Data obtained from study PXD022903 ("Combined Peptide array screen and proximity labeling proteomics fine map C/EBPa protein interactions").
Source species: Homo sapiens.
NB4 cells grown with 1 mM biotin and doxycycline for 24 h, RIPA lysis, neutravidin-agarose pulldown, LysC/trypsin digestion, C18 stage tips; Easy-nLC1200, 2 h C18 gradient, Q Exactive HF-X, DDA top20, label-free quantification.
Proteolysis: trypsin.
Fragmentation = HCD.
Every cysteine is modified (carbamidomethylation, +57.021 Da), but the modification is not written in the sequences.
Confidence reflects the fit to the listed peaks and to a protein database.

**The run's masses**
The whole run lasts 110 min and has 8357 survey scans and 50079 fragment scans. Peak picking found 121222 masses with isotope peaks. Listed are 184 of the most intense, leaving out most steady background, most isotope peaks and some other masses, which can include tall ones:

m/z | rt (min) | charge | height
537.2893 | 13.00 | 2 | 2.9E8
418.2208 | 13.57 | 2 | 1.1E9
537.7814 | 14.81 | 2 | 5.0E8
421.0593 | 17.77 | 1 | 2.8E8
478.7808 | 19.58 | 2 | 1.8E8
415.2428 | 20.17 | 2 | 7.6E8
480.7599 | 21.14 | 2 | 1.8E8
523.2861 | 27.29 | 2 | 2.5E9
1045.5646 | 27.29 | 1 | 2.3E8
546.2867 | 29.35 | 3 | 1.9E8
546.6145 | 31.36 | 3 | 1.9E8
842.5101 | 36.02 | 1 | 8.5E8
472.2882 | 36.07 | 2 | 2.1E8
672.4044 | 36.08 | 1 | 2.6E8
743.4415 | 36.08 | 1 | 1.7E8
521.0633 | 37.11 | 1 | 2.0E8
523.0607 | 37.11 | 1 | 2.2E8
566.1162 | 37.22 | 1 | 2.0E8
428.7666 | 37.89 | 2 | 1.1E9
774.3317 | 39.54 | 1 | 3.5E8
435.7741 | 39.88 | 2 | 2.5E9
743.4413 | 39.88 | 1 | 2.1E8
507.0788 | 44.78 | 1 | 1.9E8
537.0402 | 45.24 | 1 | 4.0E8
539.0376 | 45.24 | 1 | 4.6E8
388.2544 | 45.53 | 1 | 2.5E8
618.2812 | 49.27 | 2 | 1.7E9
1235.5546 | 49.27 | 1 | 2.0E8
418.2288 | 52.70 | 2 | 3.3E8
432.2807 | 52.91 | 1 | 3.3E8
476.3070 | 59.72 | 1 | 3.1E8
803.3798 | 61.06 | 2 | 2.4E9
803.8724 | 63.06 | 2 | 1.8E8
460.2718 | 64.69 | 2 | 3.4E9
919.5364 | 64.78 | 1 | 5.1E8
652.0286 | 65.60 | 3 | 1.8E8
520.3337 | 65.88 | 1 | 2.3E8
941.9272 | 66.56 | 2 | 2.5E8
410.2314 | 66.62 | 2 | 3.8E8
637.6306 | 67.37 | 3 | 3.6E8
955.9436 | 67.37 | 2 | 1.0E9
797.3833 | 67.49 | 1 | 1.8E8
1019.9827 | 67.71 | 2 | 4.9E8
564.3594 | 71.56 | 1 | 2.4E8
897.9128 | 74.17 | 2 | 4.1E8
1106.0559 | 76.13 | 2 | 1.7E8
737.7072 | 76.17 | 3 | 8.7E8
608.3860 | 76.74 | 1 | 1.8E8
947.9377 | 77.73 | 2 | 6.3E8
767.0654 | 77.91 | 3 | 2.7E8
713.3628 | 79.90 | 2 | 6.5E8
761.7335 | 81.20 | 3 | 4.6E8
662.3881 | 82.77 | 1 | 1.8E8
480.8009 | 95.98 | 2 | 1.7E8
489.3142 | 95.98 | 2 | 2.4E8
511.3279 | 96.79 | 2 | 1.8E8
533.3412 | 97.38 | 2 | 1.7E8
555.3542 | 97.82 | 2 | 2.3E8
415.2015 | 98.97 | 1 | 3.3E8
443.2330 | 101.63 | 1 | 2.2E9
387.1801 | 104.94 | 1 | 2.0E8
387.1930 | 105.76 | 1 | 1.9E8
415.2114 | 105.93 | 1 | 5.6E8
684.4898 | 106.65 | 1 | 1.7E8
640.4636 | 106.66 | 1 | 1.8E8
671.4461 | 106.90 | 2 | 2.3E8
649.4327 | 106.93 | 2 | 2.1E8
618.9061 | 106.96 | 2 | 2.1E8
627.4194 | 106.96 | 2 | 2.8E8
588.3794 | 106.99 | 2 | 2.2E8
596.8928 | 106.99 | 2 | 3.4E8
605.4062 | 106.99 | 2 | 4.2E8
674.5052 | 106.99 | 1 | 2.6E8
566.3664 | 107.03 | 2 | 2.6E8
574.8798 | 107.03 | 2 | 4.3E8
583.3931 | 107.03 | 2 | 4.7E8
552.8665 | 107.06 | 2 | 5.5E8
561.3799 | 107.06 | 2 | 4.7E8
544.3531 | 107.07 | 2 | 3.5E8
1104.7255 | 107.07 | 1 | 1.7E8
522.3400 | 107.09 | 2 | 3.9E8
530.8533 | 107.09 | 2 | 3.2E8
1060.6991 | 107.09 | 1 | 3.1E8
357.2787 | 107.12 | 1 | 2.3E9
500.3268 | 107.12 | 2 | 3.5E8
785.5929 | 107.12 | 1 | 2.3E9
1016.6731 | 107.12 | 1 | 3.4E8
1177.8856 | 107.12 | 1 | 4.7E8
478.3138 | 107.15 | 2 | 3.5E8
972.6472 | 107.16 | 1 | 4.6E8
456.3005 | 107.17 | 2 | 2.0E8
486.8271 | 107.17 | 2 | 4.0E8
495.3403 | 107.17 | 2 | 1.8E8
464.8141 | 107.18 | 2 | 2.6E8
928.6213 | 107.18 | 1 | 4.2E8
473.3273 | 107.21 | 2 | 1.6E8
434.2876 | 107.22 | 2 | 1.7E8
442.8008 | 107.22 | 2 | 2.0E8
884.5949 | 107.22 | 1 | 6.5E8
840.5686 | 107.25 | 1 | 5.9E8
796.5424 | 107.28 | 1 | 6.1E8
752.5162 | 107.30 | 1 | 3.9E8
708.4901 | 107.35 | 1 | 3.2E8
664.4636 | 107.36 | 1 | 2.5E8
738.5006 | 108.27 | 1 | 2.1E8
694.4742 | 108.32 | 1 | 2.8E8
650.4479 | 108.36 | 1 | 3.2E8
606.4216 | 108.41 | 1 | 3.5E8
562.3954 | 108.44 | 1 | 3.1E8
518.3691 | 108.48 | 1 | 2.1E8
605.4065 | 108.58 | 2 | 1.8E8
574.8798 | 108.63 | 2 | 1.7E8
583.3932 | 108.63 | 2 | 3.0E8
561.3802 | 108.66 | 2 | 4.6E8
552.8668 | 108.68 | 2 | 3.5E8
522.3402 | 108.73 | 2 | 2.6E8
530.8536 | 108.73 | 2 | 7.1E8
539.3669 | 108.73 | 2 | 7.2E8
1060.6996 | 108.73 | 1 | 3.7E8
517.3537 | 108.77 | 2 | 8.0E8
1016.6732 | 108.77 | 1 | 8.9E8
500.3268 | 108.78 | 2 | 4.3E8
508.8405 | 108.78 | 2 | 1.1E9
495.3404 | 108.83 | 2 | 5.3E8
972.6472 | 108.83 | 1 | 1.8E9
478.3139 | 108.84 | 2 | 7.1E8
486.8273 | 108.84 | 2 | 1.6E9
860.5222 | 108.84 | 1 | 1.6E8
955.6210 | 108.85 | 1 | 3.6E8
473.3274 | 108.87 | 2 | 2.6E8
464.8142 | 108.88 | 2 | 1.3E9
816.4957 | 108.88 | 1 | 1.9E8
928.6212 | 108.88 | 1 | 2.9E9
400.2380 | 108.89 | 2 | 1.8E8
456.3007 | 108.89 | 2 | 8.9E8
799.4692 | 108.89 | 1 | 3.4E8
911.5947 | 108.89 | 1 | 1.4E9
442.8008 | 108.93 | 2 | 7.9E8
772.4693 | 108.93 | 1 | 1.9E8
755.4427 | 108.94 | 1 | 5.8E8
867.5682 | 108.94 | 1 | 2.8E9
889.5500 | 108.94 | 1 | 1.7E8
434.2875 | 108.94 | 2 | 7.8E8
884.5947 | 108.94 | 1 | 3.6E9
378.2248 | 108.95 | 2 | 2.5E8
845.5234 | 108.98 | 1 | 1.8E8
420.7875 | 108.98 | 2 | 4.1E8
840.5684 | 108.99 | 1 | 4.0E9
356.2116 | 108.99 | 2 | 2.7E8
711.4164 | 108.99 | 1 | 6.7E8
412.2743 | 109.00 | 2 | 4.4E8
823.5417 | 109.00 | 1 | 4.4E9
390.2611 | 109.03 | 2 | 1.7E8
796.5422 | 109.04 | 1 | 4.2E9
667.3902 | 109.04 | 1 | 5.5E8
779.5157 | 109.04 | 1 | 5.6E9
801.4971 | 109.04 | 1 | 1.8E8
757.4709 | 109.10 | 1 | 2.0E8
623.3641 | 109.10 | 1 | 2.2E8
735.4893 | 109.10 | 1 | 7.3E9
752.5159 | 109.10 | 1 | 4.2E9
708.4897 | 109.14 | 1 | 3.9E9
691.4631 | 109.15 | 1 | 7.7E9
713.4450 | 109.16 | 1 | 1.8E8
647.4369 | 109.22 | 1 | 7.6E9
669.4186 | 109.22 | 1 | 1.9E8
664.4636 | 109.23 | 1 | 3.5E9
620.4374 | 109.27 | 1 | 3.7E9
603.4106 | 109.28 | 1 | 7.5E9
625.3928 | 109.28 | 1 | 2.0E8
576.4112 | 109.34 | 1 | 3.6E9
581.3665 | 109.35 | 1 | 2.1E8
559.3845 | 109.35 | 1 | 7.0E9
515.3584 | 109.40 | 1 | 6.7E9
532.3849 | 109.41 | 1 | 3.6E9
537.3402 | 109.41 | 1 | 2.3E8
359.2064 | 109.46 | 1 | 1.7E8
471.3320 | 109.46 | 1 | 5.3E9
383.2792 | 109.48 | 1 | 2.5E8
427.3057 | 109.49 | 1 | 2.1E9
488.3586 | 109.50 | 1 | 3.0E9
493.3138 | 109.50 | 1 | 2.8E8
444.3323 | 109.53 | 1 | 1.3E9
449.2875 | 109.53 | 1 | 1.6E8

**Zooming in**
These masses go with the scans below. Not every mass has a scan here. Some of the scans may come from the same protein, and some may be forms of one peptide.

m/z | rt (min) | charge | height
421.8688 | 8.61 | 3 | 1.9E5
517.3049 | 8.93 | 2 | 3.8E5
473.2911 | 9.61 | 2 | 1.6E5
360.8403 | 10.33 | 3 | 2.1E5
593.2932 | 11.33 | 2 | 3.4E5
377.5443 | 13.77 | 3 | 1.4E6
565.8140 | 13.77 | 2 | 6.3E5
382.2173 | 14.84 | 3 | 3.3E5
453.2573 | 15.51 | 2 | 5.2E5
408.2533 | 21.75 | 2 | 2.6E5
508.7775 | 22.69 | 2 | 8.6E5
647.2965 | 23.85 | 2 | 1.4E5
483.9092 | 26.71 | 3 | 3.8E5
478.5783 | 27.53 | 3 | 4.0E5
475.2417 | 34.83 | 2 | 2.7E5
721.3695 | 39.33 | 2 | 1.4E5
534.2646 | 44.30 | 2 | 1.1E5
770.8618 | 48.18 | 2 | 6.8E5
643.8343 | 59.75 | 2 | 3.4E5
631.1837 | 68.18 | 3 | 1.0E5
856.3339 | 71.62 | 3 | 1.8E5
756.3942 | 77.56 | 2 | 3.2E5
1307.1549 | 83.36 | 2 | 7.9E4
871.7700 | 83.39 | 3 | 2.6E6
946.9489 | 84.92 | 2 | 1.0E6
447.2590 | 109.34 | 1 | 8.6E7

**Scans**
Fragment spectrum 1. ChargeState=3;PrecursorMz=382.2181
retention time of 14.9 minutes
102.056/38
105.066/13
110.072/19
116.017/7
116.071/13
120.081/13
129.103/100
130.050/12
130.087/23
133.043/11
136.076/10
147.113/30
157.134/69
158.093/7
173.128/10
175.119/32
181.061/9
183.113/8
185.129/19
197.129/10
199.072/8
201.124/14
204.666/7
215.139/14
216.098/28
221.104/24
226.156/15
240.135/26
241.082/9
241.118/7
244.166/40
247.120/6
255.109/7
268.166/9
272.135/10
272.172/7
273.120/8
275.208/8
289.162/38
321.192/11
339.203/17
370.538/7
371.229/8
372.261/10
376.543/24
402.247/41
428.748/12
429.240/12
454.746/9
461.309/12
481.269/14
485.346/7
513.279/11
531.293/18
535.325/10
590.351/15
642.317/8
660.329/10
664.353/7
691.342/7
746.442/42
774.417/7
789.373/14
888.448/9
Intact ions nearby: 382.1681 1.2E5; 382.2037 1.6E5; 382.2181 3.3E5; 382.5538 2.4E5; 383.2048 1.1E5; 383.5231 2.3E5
Explained peaks:
| m/z | ion |
|---|---|
| 147.11 | y1 +K |
| 244.17 | y2 +P |
| 372.26 | y3 +K |
| 485.35 | y4 +L |
| 774.42 | y6 +CE |
| 371.23 | b3 +KEL |
| 129.10 | y1-H2O |
| 130.09 | y1-NH3 |
| 226.16 | y2-H2O |
| 240.14 | b2-H2O |
| 241.12 | b2-NH3 |
| 376.54 | p-NH3 3+ |
| 102.06 | E immonium |
| 133.04 | C(cam) immonium |
Possible sequences: {"KELCELKPK": 0.99}
Source protein: Cysteine and histidine-rich domain-containing protein 1 (CHORDC1, Q9UHD1)

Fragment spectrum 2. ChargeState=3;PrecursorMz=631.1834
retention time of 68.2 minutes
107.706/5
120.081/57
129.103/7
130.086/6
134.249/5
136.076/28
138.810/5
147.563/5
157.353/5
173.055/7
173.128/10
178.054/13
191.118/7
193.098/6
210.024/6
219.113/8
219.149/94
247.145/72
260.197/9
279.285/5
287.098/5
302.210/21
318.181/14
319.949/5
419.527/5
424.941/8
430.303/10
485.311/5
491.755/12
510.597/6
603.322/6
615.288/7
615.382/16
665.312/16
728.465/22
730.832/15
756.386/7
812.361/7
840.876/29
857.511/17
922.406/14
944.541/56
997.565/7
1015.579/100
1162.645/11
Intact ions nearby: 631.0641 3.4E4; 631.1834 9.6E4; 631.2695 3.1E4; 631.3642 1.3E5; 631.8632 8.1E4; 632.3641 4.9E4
Explained peaks: -
Possible sequences: no confident match
Seems to contain ions of: VFASELNAGIIK (2+), giving b2 247.15, y2 260.20, b3 318.18, y4 430.30, y6 615.38, y7 728.47, y8 857.51, y9 944.54, y10 1015.58, y11 1162.65

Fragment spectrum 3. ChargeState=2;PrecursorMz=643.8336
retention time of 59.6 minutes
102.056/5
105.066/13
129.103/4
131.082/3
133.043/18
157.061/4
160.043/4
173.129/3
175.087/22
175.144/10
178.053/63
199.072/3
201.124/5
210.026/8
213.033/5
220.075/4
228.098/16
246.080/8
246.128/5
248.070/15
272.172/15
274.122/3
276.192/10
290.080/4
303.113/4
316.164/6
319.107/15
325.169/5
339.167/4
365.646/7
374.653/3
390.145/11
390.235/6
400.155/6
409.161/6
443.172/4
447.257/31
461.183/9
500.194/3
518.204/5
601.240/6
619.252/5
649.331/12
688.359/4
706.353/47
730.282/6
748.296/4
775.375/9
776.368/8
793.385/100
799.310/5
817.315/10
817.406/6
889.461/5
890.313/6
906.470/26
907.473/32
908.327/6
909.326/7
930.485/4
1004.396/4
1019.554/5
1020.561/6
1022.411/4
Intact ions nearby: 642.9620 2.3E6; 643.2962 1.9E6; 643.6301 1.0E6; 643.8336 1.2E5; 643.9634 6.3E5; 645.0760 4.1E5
Explained peaks:
| m/z | ion |
|---|---|
| 688.36 | y6 |
| 817.41 | y7 +E |
| 930.49 | y8 +L |
| 339.17 | b3-H2O |
| 102.06 | a1 |
| 201.12 | a2 |
Possible sequences: {"EVQLEELEAAR": 0.90}
Source protein: Galactokinase (GALK1, P51570)

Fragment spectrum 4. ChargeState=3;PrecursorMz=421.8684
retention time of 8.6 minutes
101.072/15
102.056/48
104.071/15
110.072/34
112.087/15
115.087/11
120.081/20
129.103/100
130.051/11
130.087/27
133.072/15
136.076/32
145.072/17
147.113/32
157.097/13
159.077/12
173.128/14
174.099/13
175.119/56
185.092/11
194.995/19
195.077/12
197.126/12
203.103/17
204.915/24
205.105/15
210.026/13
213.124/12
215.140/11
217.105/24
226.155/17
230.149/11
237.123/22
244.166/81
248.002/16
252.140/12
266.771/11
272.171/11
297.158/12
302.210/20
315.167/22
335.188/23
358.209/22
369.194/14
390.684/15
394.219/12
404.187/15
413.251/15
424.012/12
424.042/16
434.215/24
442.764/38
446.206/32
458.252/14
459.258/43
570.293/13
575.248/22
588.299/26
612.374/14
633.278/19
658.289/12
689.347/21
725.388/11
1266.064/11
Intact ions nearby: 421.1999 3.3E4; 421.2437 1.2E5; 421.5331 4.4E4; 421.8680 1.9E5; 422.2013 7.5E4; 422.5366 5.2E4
Explained peaks:
| m/z | ion |
|---|---|
| 147.11 | y1 +K |
| 244.17 | y2 +P |
| 459.26 | y4 +SQ |
| 588.30 | y5 +E |
| 689.35 | y6 +T |
| 315.17 | b3 +KGE |
| 446.21 | b4 +M |
| 575.25 | b5 +E |
| 129.10 | y1-H2O |
| 130.09 | y1-NH3 |
| 226.16 | y2-H2O |
| 570.29 | y5-H2O |
| 297.16 | b3-H2O |
| 658.29 | b6-H2O |
| 101.07 | Q immonium |
| 102.06 | E immonium |
Possible sequences: {"KGEMETESQPK": 0.99}
Source protein: PABIR family member 2 (PABIR2, Q7Z309)

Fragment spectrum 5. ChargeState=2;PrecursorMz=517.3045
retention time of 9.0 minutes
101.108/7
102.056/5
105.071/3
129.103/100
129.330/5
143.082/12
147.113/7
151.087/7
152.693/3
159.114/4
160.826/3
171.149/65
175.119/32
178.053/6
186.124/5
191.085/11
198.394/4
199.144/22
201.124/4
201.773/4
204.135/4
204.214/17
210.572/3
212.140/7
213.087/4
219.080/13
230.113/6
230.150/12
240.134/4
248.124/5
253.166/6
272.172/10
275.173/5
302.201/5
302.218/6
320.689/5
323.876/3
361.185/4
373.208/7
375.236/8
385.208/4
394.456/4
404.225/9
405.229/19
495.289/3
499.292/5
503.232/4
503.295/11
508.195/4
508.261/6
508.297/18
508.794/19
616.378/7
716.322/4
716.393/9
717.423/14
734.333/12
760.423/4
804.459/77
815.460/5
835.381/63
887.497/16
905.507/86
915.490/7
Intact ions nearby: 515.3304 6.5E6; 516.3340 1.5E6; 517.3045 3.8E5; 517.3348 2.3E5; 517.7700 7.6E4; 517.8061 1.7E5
Explained peaks:
| m/z | ion |
|---|---|
| 175.12 | y1 +R |
| 375.24 | y3 +TV |
| 503.30 | y4 +Q |
| 616.38 | y5 +L |
| 717.42 | y6 +T |
| 804.46 | y7 +S |
| 905.51 | y8 +T |
| 230.15 | b2 +KT |
| 760.42 | b7 |
| 887.50 | y8-H2O |
| 212.14 | b2-H2O |
| 101.11 | a1 |
| 508.30 | p-H2O 2+ |
| 508.79 | p-NH3 2+ |
Possible sequences: {"KTSTLQTVR": 0.99}
Source protein: NOP protein chaperone 1 (NOPCHAP1, Q8N5I9)

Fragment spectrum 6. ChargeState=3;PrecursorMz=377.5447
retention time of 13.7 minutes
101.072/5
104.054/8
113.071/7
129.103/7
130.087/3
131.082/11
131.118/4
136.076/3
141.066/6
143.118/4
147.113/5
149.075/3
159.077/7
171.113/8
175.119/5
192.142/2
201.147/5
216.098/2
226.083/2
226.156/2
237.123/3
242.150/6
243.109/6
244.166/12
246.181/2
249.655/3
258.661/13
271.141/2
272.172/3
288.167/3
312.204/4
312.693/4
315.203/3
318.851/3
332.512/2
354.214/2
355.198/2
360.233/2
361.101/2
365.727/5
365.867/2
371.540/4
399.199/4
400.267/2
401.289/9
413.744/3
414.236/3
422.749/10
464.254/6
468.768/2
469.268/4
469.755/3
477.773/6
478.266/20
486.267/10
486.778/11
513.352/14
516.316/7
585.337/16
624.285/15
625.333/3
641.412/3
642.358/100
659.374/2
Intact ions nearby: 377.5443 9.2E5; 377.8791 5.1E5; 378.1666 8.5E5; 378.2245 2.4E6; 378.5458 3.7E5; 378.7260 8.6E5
Explained peaks:
| m/z | ion |
|---|---|
| 175.12 | y1 +R |
| 516.32 | y4 +EVL |
| 258.66 | y4 2+ |
| 315.20 | y5 2+ +L |
| 243.11 | b3 +NAG |
| 249.66 | y4-H2O 2+ |
| 226.08 | b3-NH3 |
| 371.54 | p-H2O 3+ |
Possible sequences: {"NAGTSALEVLR": 0.90}
Source protein: Voltage-dependent R-type calcium channel subunit alpha-1E (CACNA1E, Q15878)

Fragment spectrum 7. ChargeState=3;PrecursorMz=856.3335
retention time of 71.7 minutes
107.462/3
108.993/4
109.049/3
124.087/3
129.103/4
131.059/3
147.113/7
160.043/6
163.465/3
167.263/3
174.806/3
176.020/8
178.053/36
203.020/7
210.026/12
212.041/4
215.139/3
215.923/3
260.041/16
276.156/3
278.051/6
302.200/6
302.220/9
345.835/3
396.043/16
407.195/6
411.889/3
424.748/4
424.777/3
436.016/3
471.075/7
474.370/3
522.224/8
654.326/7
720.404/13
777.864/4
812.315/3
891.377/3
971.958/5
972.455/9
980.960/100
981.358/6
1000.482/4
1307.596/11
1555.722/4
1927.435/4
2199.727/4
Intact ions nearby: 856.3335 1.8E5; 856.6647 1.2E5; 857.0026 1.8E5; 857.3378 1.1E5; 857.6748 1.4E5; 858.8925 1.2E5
Explained peaks: -
Possible sequences: no reliable match

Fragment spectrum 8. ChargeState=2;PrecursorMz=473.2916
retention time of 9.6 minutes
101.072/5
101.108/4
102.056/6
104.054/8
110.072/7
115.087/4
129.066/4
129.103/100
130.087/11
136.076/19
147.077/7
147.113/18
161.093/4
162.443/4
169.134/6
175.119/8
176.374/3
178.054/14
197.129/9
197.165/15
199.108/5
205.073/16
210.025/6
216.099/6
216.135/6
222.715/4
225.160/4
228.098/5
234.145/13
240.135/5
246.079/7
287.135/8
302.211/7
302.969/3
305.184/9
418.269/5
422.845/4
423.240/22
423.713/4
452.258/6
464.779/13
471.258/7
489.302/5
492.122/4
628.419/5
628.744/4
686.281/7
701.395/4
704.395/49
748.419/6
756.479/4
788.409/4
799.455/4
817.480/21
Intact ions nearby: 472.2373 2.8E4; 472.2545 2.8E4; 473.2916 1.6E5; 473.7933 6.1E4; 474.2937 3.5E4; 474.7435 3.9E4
Explained peaks:
| m/z | ion |
|---|---|
| 147.11 | y1 +K |
| 234.15 | y2 +S |
| 305.18 | y3 +A |
| 418.27 | y4 +L |
| 489.30 | y5 +A |
| 704.40 | y7 +SQ |
| 817.48 | y8 +I |
| 129.10 | y1-H2O |
| 130.09 | y1-NH3 |
| 216.14 | y2-H2O |
| 225.16 | b2-NH3 |
| 101.11 | a1 |
| 464.78 | p-NH3 2+ |
| 287.14 | int(SQA) |
| 101.07 | Q immonium |
Possible sequences: {"KISQALASK": 0.99}
Source protein: RNA polymerase II-associated protein 3 (RPAP3, Q9H6T3)

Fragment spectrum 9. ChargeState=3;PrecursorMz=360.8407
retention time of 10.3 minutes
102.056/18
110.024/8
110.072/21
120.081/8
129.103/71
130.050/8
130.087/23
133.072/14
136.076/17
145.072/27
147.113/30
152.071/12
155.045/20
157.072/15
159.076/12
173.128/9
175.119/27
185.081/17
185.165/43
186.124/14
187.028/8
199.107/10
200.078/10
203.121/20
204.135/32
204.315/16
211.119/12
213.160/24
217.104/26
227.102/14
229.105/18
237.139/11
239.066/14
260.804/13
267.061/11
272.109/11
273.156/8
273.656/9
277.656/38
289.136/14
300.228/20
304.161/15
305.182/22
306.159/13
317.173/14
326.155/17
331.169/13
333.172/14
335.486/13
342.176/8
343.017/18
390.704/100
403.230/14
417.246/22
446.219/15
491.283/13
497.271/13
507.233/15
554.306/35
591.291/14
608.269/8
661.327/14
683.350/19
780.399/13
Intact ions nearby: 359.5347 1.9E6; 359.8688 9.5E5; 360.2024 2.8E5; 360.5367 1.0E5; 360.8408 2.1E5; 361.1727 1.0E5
Explained peaks:
| m/z | ion |
|---|---|
| 175.12 | y1 +R |
| 304.16 | y2 +E |
| 417.25 | y3 +I |
| 554.31 | y4 +H |
| 277.66 | y4 2+ |
| 683.35 | y5 +E |
| 342.18 | y5 2+ |
| 780.40 | y6 +P |
| 390.70 | y6 2+ |
| 260.80 | y6 3+ |
| 333.17 | y5-H2O 2+ |
| 446.22 | y7-H2O 2+ |
| 155.05 | b2-NH3 |
| 102.06 | E immonium |
| 110.07 | H immonium |
Possible sequences: {"NGEPEHIER": 0.99}
Source protein: Delta(14)-sterol reductase LBR (LBR, Q14739)

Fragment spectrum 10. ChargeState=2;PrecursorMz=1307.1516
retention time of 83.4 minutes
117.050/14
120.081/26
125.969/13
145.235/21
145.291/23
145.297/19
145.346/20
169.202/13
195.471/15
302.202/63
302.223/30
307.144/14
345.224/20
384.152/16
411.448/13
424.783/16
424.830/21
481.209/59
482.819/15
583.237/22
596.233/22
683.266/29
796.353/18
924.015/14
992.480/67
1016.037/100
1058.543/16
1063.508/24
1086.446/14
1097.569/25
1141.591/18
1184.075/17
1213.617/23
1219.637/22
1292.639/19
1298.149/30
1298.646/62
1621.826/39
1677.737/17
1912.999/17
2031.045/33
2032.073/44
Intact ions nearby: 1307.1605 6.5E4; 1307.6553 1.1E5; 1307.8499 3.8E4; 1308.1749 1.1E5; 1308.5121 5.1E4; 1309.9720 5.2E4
Explained peaks:
| m/z | ion |
|---|---|
| 307.14 | y2 +CK |
| 481.21 | y4 +SS |
| 596.23 | y5 +D |
| 683.27 | y6 +S |
| 796.35 | y7 +L |
| 1016.04 | y18 2+ |
| 1097.57 | y19 2+ +Y |
| 583.24 | b6 |
| 1058.54 | b20-NH3 2+ |
| 1298.15 | p-H2O 2+ |
| 1298.65 | p-NH3 2+ |
Possible sequences: {"SSGTSYPDVLKCLKAPILSDSSCK": 0.90}
Source protein: Serine protease 1 (PRSS1, P00760, Bos taurus), a common contaminant

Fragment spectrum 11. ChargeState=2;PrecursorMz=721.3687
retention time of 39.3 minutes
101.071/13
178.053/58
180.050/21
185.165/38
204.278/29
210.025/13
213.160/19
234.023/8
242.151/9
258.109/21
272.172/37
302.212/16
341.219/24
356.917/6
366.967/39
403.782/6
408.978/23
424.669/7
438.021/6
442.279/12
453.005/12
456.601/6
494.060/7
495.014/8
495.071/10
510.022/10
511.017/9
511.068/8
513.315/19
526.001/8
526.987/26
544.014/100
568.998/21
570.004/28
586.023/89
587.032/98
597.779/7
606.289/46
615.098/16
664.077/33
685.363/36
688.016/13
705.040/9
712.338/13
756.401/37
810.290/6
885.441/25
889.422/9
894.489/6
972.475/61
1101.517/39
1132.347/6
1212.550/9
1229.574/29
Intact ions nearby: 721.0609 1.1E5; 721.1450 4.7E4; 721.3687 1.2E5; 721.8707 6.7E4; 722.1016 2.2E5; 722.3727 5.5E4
Explained peaks:
| m/z | ion |
|---|---|
| 272.17 | y2 +PR |
| 442.28 | y4 +GL |
| 513.32 | y5 +A |
| 685.36 | y7 +GD |
| 756.40 | y8 +A |
| 885.44 | y9 +E |
| 972.48 | y10 +S |
| 1101.52 | y11 +E |
| 1229.57 | y12 +Q |
| 213.16 | b2 +VI |
| 341.22 | b3 +Q |
| 1212.55 | y12-NH3 |
| 606.29 | y12-H2O 2+ |
| 185.17 | a2 |
| 242.15 | int(AGL) |
| 258.11 | int(EAG) |
| 101.07 | Q immonium |
Possible sequences: {"VIQESEAGDAGLPR": 0.99}
Source protein: Synaptopodin-2 (SYNPO2, Q9UMS6)

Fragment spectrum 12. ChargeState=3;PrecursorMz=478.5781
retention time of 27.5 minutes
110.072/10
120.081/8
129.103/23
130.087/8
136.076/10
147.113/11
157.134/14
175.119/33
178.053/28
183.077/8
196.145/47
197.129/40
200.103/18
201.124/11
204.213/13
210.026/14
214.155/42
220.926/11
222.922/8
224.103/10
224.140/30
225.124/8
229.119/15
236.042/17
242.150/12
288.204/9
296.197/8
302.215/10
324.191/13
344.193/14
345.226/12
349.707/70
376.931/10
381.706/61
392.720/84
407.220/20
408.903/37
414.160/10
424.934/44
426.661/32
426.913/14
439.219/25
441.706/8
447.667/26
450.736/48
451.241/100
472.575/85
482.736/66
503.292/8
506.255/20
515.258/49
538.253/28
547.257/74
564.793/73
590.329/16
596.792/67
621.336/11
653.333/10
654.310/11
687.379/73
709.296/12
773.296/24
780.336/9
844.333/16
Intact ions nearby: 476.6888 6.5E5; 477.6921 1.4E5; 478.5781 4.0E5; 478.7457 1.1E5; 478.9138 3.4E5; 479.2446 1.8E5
Explained peaks:
| m/z | ion |
|---|---|
| 175.12 | y1 +R |
| 381.71 | y6 2+ |
| 439.22 | y7 2+ +D |
| 482.74 | y8 2+ +S |
| 547.26 | y9 2+ +E |
| 596.79 | y10 2+ +V |
| 653.33 | y11 2+ +L |
| 242.15 | b2 +QL |
| 349.71 | y6-CH4SO 2+ |
| 407.22 | y7-CH4SO 2+ |
| 450.74 | y8-CH4SO 2+ |
| 515.26 | y9-CH4SO 2+ |
| 538.25 | y9-H2O 2+ |
| 564.79 | y10-CH4SO 2+ |
| 621.34 | y11-CH4SO 2+ |
| 224.14 | b2-H2O |
| 225.12 | b2-NH3 |
| 324.19 | b3-NH3 |
| 654.31 | b6-H2O |
| 214.16 | a2 |
| 472.58 | p-H2O 3+ |
Possible sequences: {"QLVESDM[Oxidation]NGLRR": 0.99}

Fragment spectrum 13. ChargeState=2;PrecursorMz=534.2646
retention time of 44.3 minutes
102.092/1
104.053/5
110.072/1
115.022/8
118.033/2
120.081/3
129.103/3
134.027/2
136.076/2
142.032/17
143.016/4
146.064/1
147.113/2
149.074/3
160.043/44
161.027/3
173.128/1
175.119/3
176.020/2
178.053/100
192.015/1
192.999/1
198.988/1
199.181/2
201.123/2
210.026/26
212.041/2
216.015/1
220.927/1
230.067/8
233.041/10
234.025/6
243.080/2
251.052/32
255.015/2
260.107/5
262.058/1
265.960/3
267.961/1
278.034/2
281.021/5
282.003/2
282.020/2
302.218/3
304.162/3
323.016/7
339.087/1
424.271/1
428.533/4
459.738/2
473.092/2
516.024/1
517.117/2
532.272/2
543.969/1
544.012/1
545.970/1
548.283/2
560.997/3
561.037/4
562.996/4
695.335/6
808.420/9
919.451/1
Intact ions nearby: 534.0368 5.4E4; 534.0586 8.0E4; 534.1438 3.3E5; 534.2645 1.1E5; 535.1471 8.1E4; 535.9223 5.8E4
Explained peaks:
| m/z | ion |
|---|---|
| 175.12 | y1 +R |
| 304.16 | y2 +E |
| 532.27 | y4 +VE |
| 695.34 | y5 +Y |
| 808.42 | y6 +L |
| 260.11 | b2 +MQ |
| 919.45 | y7-NH3 |
| 459.74 | y7-H2O 2+ |
| 243.08 | b2-NH3 |
| 104.05 | M immonium |
| 136.08 | Y immonium |
Possible sequences: {"MQLYVEER": 0.90}
Source protein: Mitotic spindle assembly checkpoint protein MAD2B (MAD2L2, Q9UI95)

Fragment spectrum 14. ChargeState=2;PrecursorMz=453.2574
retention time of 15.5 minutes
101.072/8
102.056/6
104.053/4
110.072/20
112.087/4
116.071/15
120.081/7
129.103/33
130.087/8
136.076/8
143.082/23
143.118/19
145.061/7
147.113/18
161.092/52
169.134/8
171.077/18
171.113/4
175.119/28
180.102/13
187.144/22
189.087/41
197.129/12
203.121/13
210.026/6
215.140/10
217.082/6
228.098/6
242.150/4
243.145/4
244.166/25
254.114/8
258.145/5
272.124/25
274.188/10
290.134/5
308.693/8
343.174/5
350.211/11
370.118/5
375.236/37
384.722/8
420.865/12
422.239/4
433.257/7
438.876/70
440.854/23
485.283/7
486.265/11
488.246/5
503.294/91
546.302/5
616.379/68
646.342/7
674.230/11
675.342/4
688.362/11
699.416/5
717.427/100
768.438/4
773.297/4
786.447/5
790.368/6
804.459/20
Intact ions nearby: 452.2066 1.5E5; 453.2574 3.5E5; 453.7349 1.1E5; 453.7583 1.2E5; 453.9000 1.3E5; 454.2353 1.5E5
Compared with scan 5, the neutral mass is about 128.09 Da lighter. Shared peaks include scan 5's y1, y3, y4, y5, y6 and y7.
Explained peaks:
| m/z | ion |
|---|---|
| 175.12 | y1 +R |
| 274.19 | y2 +V |
| 375.24 | y3 +T |
| 503.29 | y4 +Q |
| 616.38 | y5 +L |
| 308.69 | y5 2+ |
| 717.43 | y6 +T |
| 804.46 | y7 +S |
| 189.09 | b2 +TS |
| 290.13 | b3 +T |
| 485.28 | y4-H2O |
| 486.27 | y4-NH3 |
| 243.15 | y4-H2O 2+ |
| 699.42 | y6-H2O |
| 350.21 | y6-H2O 2+ |
| 786.45 | y7-H2O |
| 171.08 | b2-H2O |
| 272.12 | b3-H2O |
| 161.09 | a2 |
| 187.14 | int(TL-CO) |
| 197.13 | int(TL-H2O) |
| 215.14 | int(TL) |
| 242.15 | int(LQ) |
| 101.07 | Q immonium |
| 112.09 | R-NH3 immonium |
Possible sequences: {"TSTLQTVR": 0.99}
Source protein: NOP protein chaperone 1 (NOPCHAP1, Q8N5I9)

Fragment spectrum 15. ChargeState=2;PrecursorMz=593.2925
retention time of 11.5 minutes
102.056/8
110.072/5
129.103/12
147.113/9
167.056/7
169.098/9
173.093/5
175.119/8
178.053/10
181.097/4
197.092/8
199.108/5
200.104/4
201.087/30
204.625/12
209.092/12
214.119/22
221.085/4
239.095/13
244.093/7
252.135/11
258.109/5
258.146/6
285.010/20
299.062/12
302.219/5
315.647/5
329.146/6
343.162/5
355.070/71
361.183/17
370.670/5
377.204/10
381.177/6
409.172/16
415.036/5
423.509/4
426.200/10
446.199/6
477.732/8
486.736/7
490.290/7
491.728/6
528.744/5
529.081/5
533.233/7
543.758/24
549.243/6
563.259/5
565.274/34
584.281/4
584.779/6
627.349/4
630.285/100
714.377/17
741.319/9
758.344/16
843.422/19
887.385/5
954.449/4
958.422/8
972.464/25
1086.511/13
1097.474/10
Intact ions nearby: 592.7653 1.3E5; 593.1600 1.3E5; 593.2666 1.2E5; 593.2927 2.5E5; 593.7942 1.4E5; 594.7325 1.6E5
Explained peaks:
| m/z | ion |
|---|---|
| 147.11 | y1 +K |
| 377.20 | y3 +TE |
| 490.29 | y4 +L |
| 627.35 | y5 +H |
| 714.38 | y6 +S |
| 843.42 | y7 +E |
| 972.46 | y8 +E |
| 486.74 | y8 2+ |
| 1086.51 | y9 +N |
| 543.76 | y9 2+ |
| 214.12 | b2 +VN |
| 343.16 | b3 +E |
| 129.10 | y1-H2O |
| 258.15 | y2-H2O |
| 954.45 | y8-H2O |
| 477.73 | y8-H2O 2+ |
| 197.09 | b2-NH3 |
| 584.28 | p-H2O 2+ |
| 584.78 | p-NH3 2+ |
| 102.06 | E immonium |
| 110.07 | H immonium |
Possible sequences: {"VNEESHLTEK": 0.99}
Source protein: Protein kintoun (DNAAF2, Q9NVR5)

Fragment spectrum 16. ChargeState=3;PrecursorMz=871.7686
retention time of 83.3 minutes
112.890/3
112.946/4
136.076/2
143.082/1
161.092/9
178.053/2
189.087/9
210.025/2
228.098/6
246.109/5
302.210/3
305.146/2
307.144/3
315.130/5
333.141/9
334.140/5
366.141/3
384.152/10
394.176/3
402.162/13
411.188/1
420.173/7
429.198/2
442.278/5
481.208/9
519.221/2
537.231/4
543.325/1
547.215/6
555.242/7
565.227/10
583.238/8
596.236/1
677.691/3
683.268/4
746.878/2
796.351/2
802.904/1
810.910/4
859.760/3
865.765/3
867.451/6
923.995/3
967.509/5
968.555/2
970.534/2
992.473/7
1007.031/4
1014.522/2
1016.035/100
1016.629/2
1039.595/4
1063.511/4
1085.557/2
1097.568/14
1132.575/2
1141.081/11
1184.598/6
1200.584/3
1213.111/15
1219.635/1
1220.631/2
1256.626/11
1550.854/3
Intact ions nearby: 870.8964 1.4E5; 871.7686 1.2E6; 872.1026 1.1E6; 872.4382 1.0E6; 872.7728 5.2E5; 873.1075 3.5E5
The same neutral mass as scan 10, at another charge and at about the same time. The peaks in common include scan 10's b6, y2, y4, y5, y6, y7, y18 2+ and y19 2+.
Explained peaks:
| m/z | ion |
|---|---|
| 307.14 | y2 +CK |
| 394.18 | y3 +S |
| 481.21 | y4 +S |
| 596.24 | y5 +D |
| 683.27 | y6 +S |
| 796.35 | y7 +L |
| 967.51 | y17 2+ |
| 1016.04 | y18 2+ +P |
| 1097.57 | y19 2+ +Y |
| 1141.08 | y20 2+ +S |
| 333.14 | b4 |
| 420.17 | b5 +S |
| 583.24 | b6 +Y |
| 1007.03 | y18-H2O 2+ |
| 1132.58 | y20-NH3 2+ |
| 315.13 | b4-H2O |
| 402.16 | b5-H2O |
| 565.23 | b6-H2O |
| 305.15 | a4 |
| 555.24 | a6 |
| 865.77 | p-H2O 3+ |
| 161.09 | int(TS-CO) |
| 189.09 | int(TS) |
| 228.10 | int(SGT-H2O) |
| 246.11 | int(SGT) |
| 136.08 | Y immonium |
Possible sequences: {"SSGTSYPDVLKCLKAPILSDSSCK": 0.90}
Source protein: Serine protease 1 (PRSS1, P00760, Bos taurus), a common contaminant

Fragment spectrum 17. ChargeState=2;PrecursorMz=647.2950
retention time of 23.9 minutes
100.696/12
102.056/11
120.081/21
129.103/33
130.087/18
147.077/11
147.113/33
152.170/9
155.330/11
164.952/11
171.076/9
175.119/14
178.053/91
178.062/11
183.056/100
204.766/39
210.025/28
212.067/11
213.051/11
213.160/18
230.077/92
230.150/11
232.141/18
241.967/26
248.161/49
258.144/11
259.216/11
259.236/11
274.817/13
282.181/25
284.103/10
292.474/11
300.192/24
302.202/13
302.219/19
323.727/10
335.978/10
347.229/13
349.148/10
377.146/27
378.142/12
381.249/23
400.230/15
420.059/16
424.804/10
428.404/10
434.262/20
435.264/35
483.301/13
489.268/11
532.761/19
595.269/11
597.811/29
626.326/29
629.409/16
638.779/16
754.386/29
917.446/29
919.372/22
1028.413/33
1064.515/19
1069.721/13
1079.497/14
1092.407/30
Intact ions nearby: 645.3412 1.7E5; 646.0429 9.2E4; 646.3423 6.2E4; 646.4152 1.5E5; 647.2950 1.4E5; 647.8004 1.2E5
Explained peaks:
| m/z | ion |
|---|---|
| 147.11 | y1 +K |
| 489.27 | y4 +NVE |
| 626.33 | y5 +H |
| 754.39 | y6 +Q |
| 917.45 | y7 +Y |
| 1064.52 | y8 +F |
| 532.76 | y8 2+ |
| 230.08 | b2 +DN |
| 377.15 | b3 +F |
| 919.37 | b7 |
| 129.10 | y1-H2O |
| 130.09 | y1-NH3 |
| 258.14 | y2-H2O |
| 212.07 | b2-H2O |
| 213.05 | b2-NH3 |
| 349.15 | a3 |
| 638.78 | p-NH3 2+ |
| 102.06 | E immonium |
| 120.08 | F immonium |
Possible sequences: {"DNFYQHNVEK": 0.99}
Source protein: Poly(ADP-ribose) glycohydrolase (PARG, Q86W56)

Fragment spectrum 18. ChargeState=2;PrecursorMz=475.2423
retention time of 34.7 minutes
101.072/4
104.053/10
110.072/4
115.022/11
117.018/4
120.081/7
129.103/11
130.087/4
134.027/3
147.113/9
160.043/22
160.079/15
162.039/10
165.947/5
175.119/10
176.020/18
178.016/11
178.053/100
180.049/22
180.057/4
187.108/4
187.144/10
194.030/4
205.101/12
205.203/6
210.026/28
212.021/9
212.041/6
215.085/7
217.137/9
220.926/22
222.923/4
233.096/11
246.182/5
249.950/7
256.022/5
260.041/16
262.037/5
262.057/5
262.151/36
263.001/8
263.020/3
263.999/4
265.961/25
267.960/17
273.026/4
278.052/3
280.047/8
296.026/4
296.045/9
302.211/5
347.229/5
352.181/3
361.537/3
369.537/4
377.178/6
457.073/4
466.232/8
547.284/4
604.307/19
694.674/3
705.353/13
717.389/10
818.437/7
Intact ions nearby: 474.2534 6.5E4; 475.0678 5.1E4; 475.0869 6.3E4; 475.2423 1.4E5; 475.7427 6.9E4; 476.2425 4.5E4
Explained peaks:
| m/z | ion |
|---|---|
| 175.12 | y1 +R |
| 262.15 | y2 +S |
| 604.31 | y5 +DNI |
| 717.39 | y6 +L |
| 818.44 | y7 +T |
| 233.10 | b2 +MT |
| 215.09 | b2-H2O |
| 205.10 | a2 |
| 104.05 | M immonium |
Possible sequences: {"MTLDNISR": 0.95}
Source protein: NADPH-dependent 3-demethoxyubiquinone 3-hydroxylase, mitochondrial (COQ7, Q99807)

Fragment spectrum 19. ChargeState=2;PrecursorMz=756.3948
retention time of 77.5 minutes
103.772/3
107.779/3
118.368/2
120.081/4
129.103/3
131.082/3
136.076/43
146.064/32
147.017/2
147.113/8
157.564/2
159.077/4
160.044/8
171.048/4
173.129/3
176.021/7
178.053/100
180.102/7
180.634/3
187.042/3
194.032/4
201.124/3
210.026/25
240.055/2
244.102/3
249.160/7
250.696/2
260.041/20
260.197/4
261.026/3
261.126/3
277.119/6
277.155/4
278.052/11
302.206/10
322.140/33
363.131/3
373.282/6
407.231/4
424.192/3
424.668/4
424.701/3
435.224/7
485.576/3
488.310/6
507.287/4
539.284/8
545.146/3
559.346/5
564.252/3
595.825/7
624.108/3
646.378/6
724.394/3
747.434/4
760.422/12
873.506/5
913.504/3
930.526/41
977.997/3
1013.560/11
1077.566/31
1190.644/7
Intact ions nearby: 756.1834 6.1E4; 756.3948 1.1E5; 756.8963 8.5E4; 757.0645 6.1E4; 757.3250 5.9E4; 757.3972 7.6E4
Explained peaks:
| m/z | ion |
|---|---|
| 147.11 | y1 +K |
| 260.20 | y2 +L |
| 373.28 | y3 +L |
| 488.31 | y4 +D |
| 559.35 | y5 +A |
| 646.38 | y6 +S |
| 760.42 | y7 +N |
| 873.51 | y8 +L |
| 930.53 | y9 +G |
| 1077.57 | y10 +M[Oxidation] |
| 539.28 | y10 2+ |
| 1190.64 | y11 +L |
| 595.83 | y11 2+ |
| 159.08 | b2 +SA |
| 322.14 | b3 +Y |
| 435.22 | b4 +L |
| 129.10 | y1-H2O |
| 913.50 | y9-NH3 |
| 1013.56 | y10-CH4SO |
| 507.29 | y10-CH4SO 2+ |
| 564.25 | b5-H2O |
| 131.08 | a2 |
| 407.23 | a4 |
| 724.39 | p-CH4SO 2+ |
| 249.16 | int(YL-CO) |
| 261.13 | int(LM[Oxidation]) |
| 277.16 | int(YL) |
| 424.19 | int(YLM[Oxidation]) |
| 136.08 | Y immonium |
Possible sequences: {"SAYLM[Oxidation]GLNSADLLK": 0.99}
Source protein: Myosin-7 (MYH7, P12883) (or a close relative)

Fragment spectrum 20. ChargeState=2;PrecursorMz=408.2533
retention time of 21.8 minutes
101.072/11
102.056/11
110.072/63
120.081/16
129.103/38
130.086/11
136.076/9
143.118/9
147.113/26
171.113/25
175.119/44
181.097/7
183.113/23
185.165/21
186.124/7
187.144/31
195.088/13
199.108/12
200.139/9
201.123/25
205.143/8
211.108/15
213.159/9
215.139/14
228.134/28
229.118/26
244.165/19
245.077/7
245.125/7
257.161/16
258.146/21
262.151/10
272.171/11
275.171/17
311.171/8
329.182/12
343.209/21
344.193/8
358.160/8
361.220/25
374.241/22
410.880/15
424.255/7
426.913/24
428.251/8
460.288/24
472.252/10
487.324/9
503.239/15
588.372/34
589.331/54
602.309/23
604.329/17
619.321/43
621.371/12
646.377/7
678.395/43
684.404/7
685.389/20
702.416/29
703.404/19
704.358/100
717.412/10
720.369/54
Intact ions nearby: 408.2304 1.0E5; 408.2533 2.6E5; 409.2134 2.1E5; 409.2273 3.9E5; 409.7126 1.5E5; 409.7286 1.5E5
Explained peaks:
| m/z | ion |
|---|---|
| 147.11 | y1 +K |
| 275.17 | y2 +Q |
| 374.24 | y3 +V |
| 487.32 | y4 +L |
| 244.17 | y4 2+ |
| 588.37 | y5 +T |
| 702.42 | y6 +N |
| 228.13 | b2 +LN |
| 329.18 | b3 +T |
| 129.10 | y1-H2O |
| 130.09 | y1-NH3 |
| 257.16 | y2-H2O |
| 258.15 | y2-NH3 |
| 684.40 | y6-H2O |
| 685.39 | y6-NH3 |
| 211.11 | b2-NH3 |
| 311.17 | b3-H2O |
| 424.26 | b4-H2O |
| 200.14 | a2 |
| 428.25 | int(NTLV) |
| 101.07 | Q immonium |
Possible sequences: {"LNTLVQK": 0.99}
Source protein: Transcriptional regulator ATRX (ATRX, P46100)

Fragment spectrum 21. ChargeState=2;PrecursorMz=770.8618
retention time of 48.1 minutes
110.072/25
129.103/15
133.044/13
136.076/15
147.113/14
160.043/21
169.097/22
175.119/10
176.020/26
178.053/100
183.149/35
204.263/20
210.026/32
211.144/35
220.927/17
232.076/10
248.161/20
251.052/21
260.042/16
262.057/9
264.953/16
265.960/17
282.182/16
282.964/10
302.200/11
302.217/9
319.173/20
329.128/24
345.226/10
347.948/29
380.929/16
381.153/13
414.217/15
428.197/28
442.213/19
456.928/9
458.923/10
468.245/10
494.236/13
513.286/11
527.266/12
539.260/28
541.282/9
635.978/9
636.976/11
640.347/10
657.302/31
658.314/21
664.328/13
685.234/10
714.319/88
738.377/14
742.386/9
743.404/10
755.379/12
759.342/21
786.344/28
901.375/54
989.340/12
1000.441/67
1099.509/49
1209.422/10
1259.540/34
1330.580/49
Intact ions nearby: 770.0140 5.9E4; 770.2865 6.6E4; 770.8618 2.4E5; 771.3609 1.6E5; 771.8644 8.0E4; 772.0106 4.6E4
Explained peaks:
| m/z | ion |
|---|---|
| 147.11 | y1 +K |
| 248.16 | y2 +T |
| 468.25 | y4 +GY |
| 786.34 | y7 +CGT |
| 901.38 | y8 +D |
| 1000.44 | y9 +V |
| 1099.51 | y10 +V |
| 1259.54 | y11 +C |
| 1330.58 | y12 +A |
| 714.32 | y13 2+ +P |
| 211.14 | b2 +LP |
| 282.18 | b3 +A |
| 442.21 | b4 +C |
| 541.28 | b5 +V |
| 640.35 | b6 +V |
| 755.38 | b7 +D |
| 129.10 | y1-H2O |
| 183.15 | a2 |
| 414.22 | a4 |
| 513.29 | a5 |
| 169.10 | int(PA) |
| 232.08 | int(AC) |
| 329.13 | int(PAC) |
| 428.20 | int(PACV) |
| 527.27 | int(PACVV) |
| 133.04 | C(cam) immonium |
| 136.08 | Y immonium |
Possible sequences: {"LPACVVDCGTGYTK": 0.99}
Source protein: Actin-related protein 3 (ACTR3, P61158)

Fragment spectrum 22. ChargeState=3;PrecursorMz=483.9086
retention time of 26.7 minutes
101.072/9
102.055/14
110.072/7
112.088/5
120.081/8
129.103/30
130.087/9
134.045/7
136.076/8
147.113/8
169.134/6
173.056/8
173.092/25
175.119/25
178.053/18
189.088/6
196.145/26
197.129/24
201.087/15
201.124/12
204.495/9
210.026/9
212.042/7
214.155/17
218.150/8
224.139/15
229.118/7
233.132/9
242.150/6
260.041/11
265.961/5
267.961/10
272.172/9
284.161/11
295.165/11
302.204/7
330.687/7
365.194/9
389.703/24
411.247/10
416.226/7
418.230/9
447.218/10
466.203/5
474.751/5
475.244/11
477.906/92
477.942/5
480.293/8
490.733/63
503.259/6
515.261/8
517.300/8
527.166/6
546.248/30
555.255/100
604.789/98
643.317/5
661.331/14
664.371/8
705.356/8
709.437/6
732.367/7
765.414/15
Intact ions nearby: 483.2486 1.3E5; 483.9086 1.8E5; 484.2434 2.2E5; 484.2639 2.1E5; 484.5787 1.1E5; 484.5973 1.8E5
Against scan 12, this peptide measures about 15.99 Da heavier. Shared peaks include scan 12's b2 and y1. Moved by the same mass, divided by the ion's charge: scan 12's y6 2+ to 389.70, y7 2+ to 447.22, y8 2+ to 490.73, y9 2+ to 555.26, y10 2+ to 604.79.
Explained peaks:
| m/z | ion |
|---|---|
| 175.12 | y1 +R |
| 389.70 | y6 2+ |
| 447.22 | y7 2+ +D |
| 490.73 | y8 2+ +S |
| 555.26 | y9 2+ +E |
| 604.79 | y10 2+ +V |
| 661.33 | y11 2+ +L |
| 242.15 | b2 +QL |
| 546.25 | y9-H2O 2+ |
| 224.14 | b2-H2O |
| 101.07 | a1 |
| 214.16 | a2 |
| 477.91 | p-H2O 3+ |
| 201.12 | int(VE-CO) |
| 229.12 | int(VE) |
| 102.06 | E immonium |
| 112.09 | R-NH3 immonium |
Possible sequences: {"QLVESDM[Dioxidation]NGLRR": 0.85}

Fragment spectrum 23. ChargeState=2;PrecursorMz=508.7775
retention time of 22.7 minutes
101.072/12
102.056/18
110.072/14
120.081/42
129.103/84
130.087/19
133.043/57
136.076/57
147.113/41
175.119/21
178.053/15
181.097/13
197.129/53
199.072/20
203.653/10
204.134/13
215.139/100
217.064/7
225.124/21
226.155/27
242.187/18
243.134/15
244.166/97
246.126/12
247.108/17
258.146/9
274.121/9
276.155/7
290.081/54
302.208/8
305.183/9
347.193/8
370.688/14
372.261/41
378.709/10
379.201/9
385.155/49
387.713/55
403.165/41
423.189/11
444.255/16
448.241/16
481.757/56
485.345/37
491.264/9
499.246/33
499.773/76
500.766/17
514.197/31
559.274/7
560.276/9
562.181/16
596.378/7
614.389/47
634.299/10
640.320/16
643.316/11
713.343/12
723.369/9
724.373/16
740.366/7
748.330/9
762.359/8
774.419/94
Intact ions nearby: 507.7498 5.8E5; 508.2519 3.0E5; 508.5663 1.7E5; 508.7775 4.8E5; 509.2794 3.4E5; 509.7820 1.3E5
Relative to scan 1, the neutral mass is about 128.09 Da lighter. The peaks in common include scan 1's y1, y2, y3, y4 and y6. Shifted by that mass: scan 1's b3 to 243.13 (b2 here).
Explained peaks:
| m/z | ion |
|---|---|
| 147.11 | y1 +K |
| 244.17 | y2 +P |
| 372.26 | y3 +K |
| 485.35 | y4 +L |
| 614.39 | y5 +E |
| 774.42 | y6 +C |
| 387.71 | y6 2+ |
| 444.26 | y7 2+ +L |
| 243.13 | b2 +EL |
| 403.17 | b3 +C |
| 129.10 | y1-H2O |
| 130.09 | y1-NH3 |
| 226.16 | y2-H2O |
| 596.38 | y5-H2O |
| 378.71 | y6-H2O 2+ |
| 379.20 | y6-NH3 2+ |
| 225.12 | b2-H2O |
| 385.16 | b3-H2O |
| 514.20 | b4-H2O |
| 102.06 | a1 |
| 215.14 | a2 |
| 499.77 | p-H2O 2+ |
| 242.19 | int(LK) |
| 246.13 | int(LC-CO) |
| 274.12 | int(LC) |
| 290.08 | int(CE) |
| 133.04 | C(cam) immonium |
Possible sequences: {"ELCELKPK": 0.99}
Source protein: Cysteine and histidine-rich domain-containing protein 1 (CHORDC1, Q9UHD1)

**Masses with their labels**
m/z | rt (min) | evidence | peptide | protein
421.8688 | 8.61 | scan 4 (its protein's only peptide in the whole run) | KGEMETESQPK | PABIR2 (rests on one peptide)
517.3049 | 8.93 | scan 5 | KTSTLQTVR | NOPCHAP1
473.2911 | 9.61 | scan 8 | KISQALASK | RPAP3
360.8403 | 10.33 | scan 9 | NGEPEHIER | LBR
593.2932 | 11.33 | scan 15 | VNEESHLTEK | DNAAF2
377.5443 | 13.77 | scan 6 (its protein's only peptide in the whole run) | NAGTSALEVLR | CACNA1E (rests on one peptide)
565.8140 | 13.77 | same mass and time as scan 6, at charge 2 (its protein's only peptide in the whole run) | NAGTSALEVLR | CACNA1E (rests on one peptide)
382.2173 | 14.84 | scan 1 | KELCELKPK | CHORDC1
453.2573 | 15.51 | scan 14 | TSTLQTVR | NOPCHAP1
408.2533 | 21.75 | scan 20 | LNTLVQK | ATRX
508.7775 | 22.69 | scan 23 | ELCELKPK | CHORDC1
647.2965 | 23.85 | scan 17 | DNFYQHNVEK | PARG
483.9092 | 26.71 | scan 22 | QLVESDM[Dioxidation]NGLRR | -
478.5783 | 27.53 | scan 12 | QLVESDM[Oxidation]NGLRR | -
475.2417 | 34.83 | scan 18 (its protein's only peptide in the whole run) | MTLDNISR | COQ7 (rests on one peptide)
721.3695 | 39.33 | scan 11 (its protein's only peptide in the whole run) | VIQESEAGDAGLPR | SYNPO2 (rests on one peptide)
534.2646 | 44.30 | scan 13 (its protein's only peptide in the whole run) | MQLYVEER | MAD2L2 (rests on one peptide)
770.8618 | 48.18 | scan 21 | LPACVVDCGTGYTK | ACTR3
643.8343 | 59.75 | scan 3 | EVQLEELEAAR | GALK1
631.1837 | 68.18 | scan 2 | unlabelled | -
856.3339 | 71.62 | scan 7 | unlabelled | -
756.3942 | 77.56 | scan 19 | SAYLM[Oxidation]GLNSADLLK | MYH7 (or a close relative)
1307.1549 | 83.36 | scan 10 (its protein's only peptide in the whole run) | SSGTSYPDVLKCLKAPILSDSSCK | PRSS1 of Bos taurus, a contaminant (rests on one peptide)
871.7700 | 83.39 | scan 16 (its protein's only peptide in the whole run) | SSGTSYPDVLKCLKAPILSDSSCK | PRSS1 of Bos taurus, a contaminant (rests on one peptide)
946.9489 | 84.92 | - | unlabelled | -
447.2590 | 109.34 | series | probably an ethoxylated polymer, one of a series 44.026 Da apart in neutral mass | -

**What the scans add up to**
- Scans 1 and 23: 2 peptides of Cysteine and histidine-rich domain-containing protein 1 (CHORDC1, Q9UHD1). These scans cover residues 83-91 of its 332 residues.
- Scans 5 and 14: 2 peptides of NOP protein chaperone 1 (NOPCHAP1, Q8N5I9). These scans cover residues 54-62 of its 185 residues.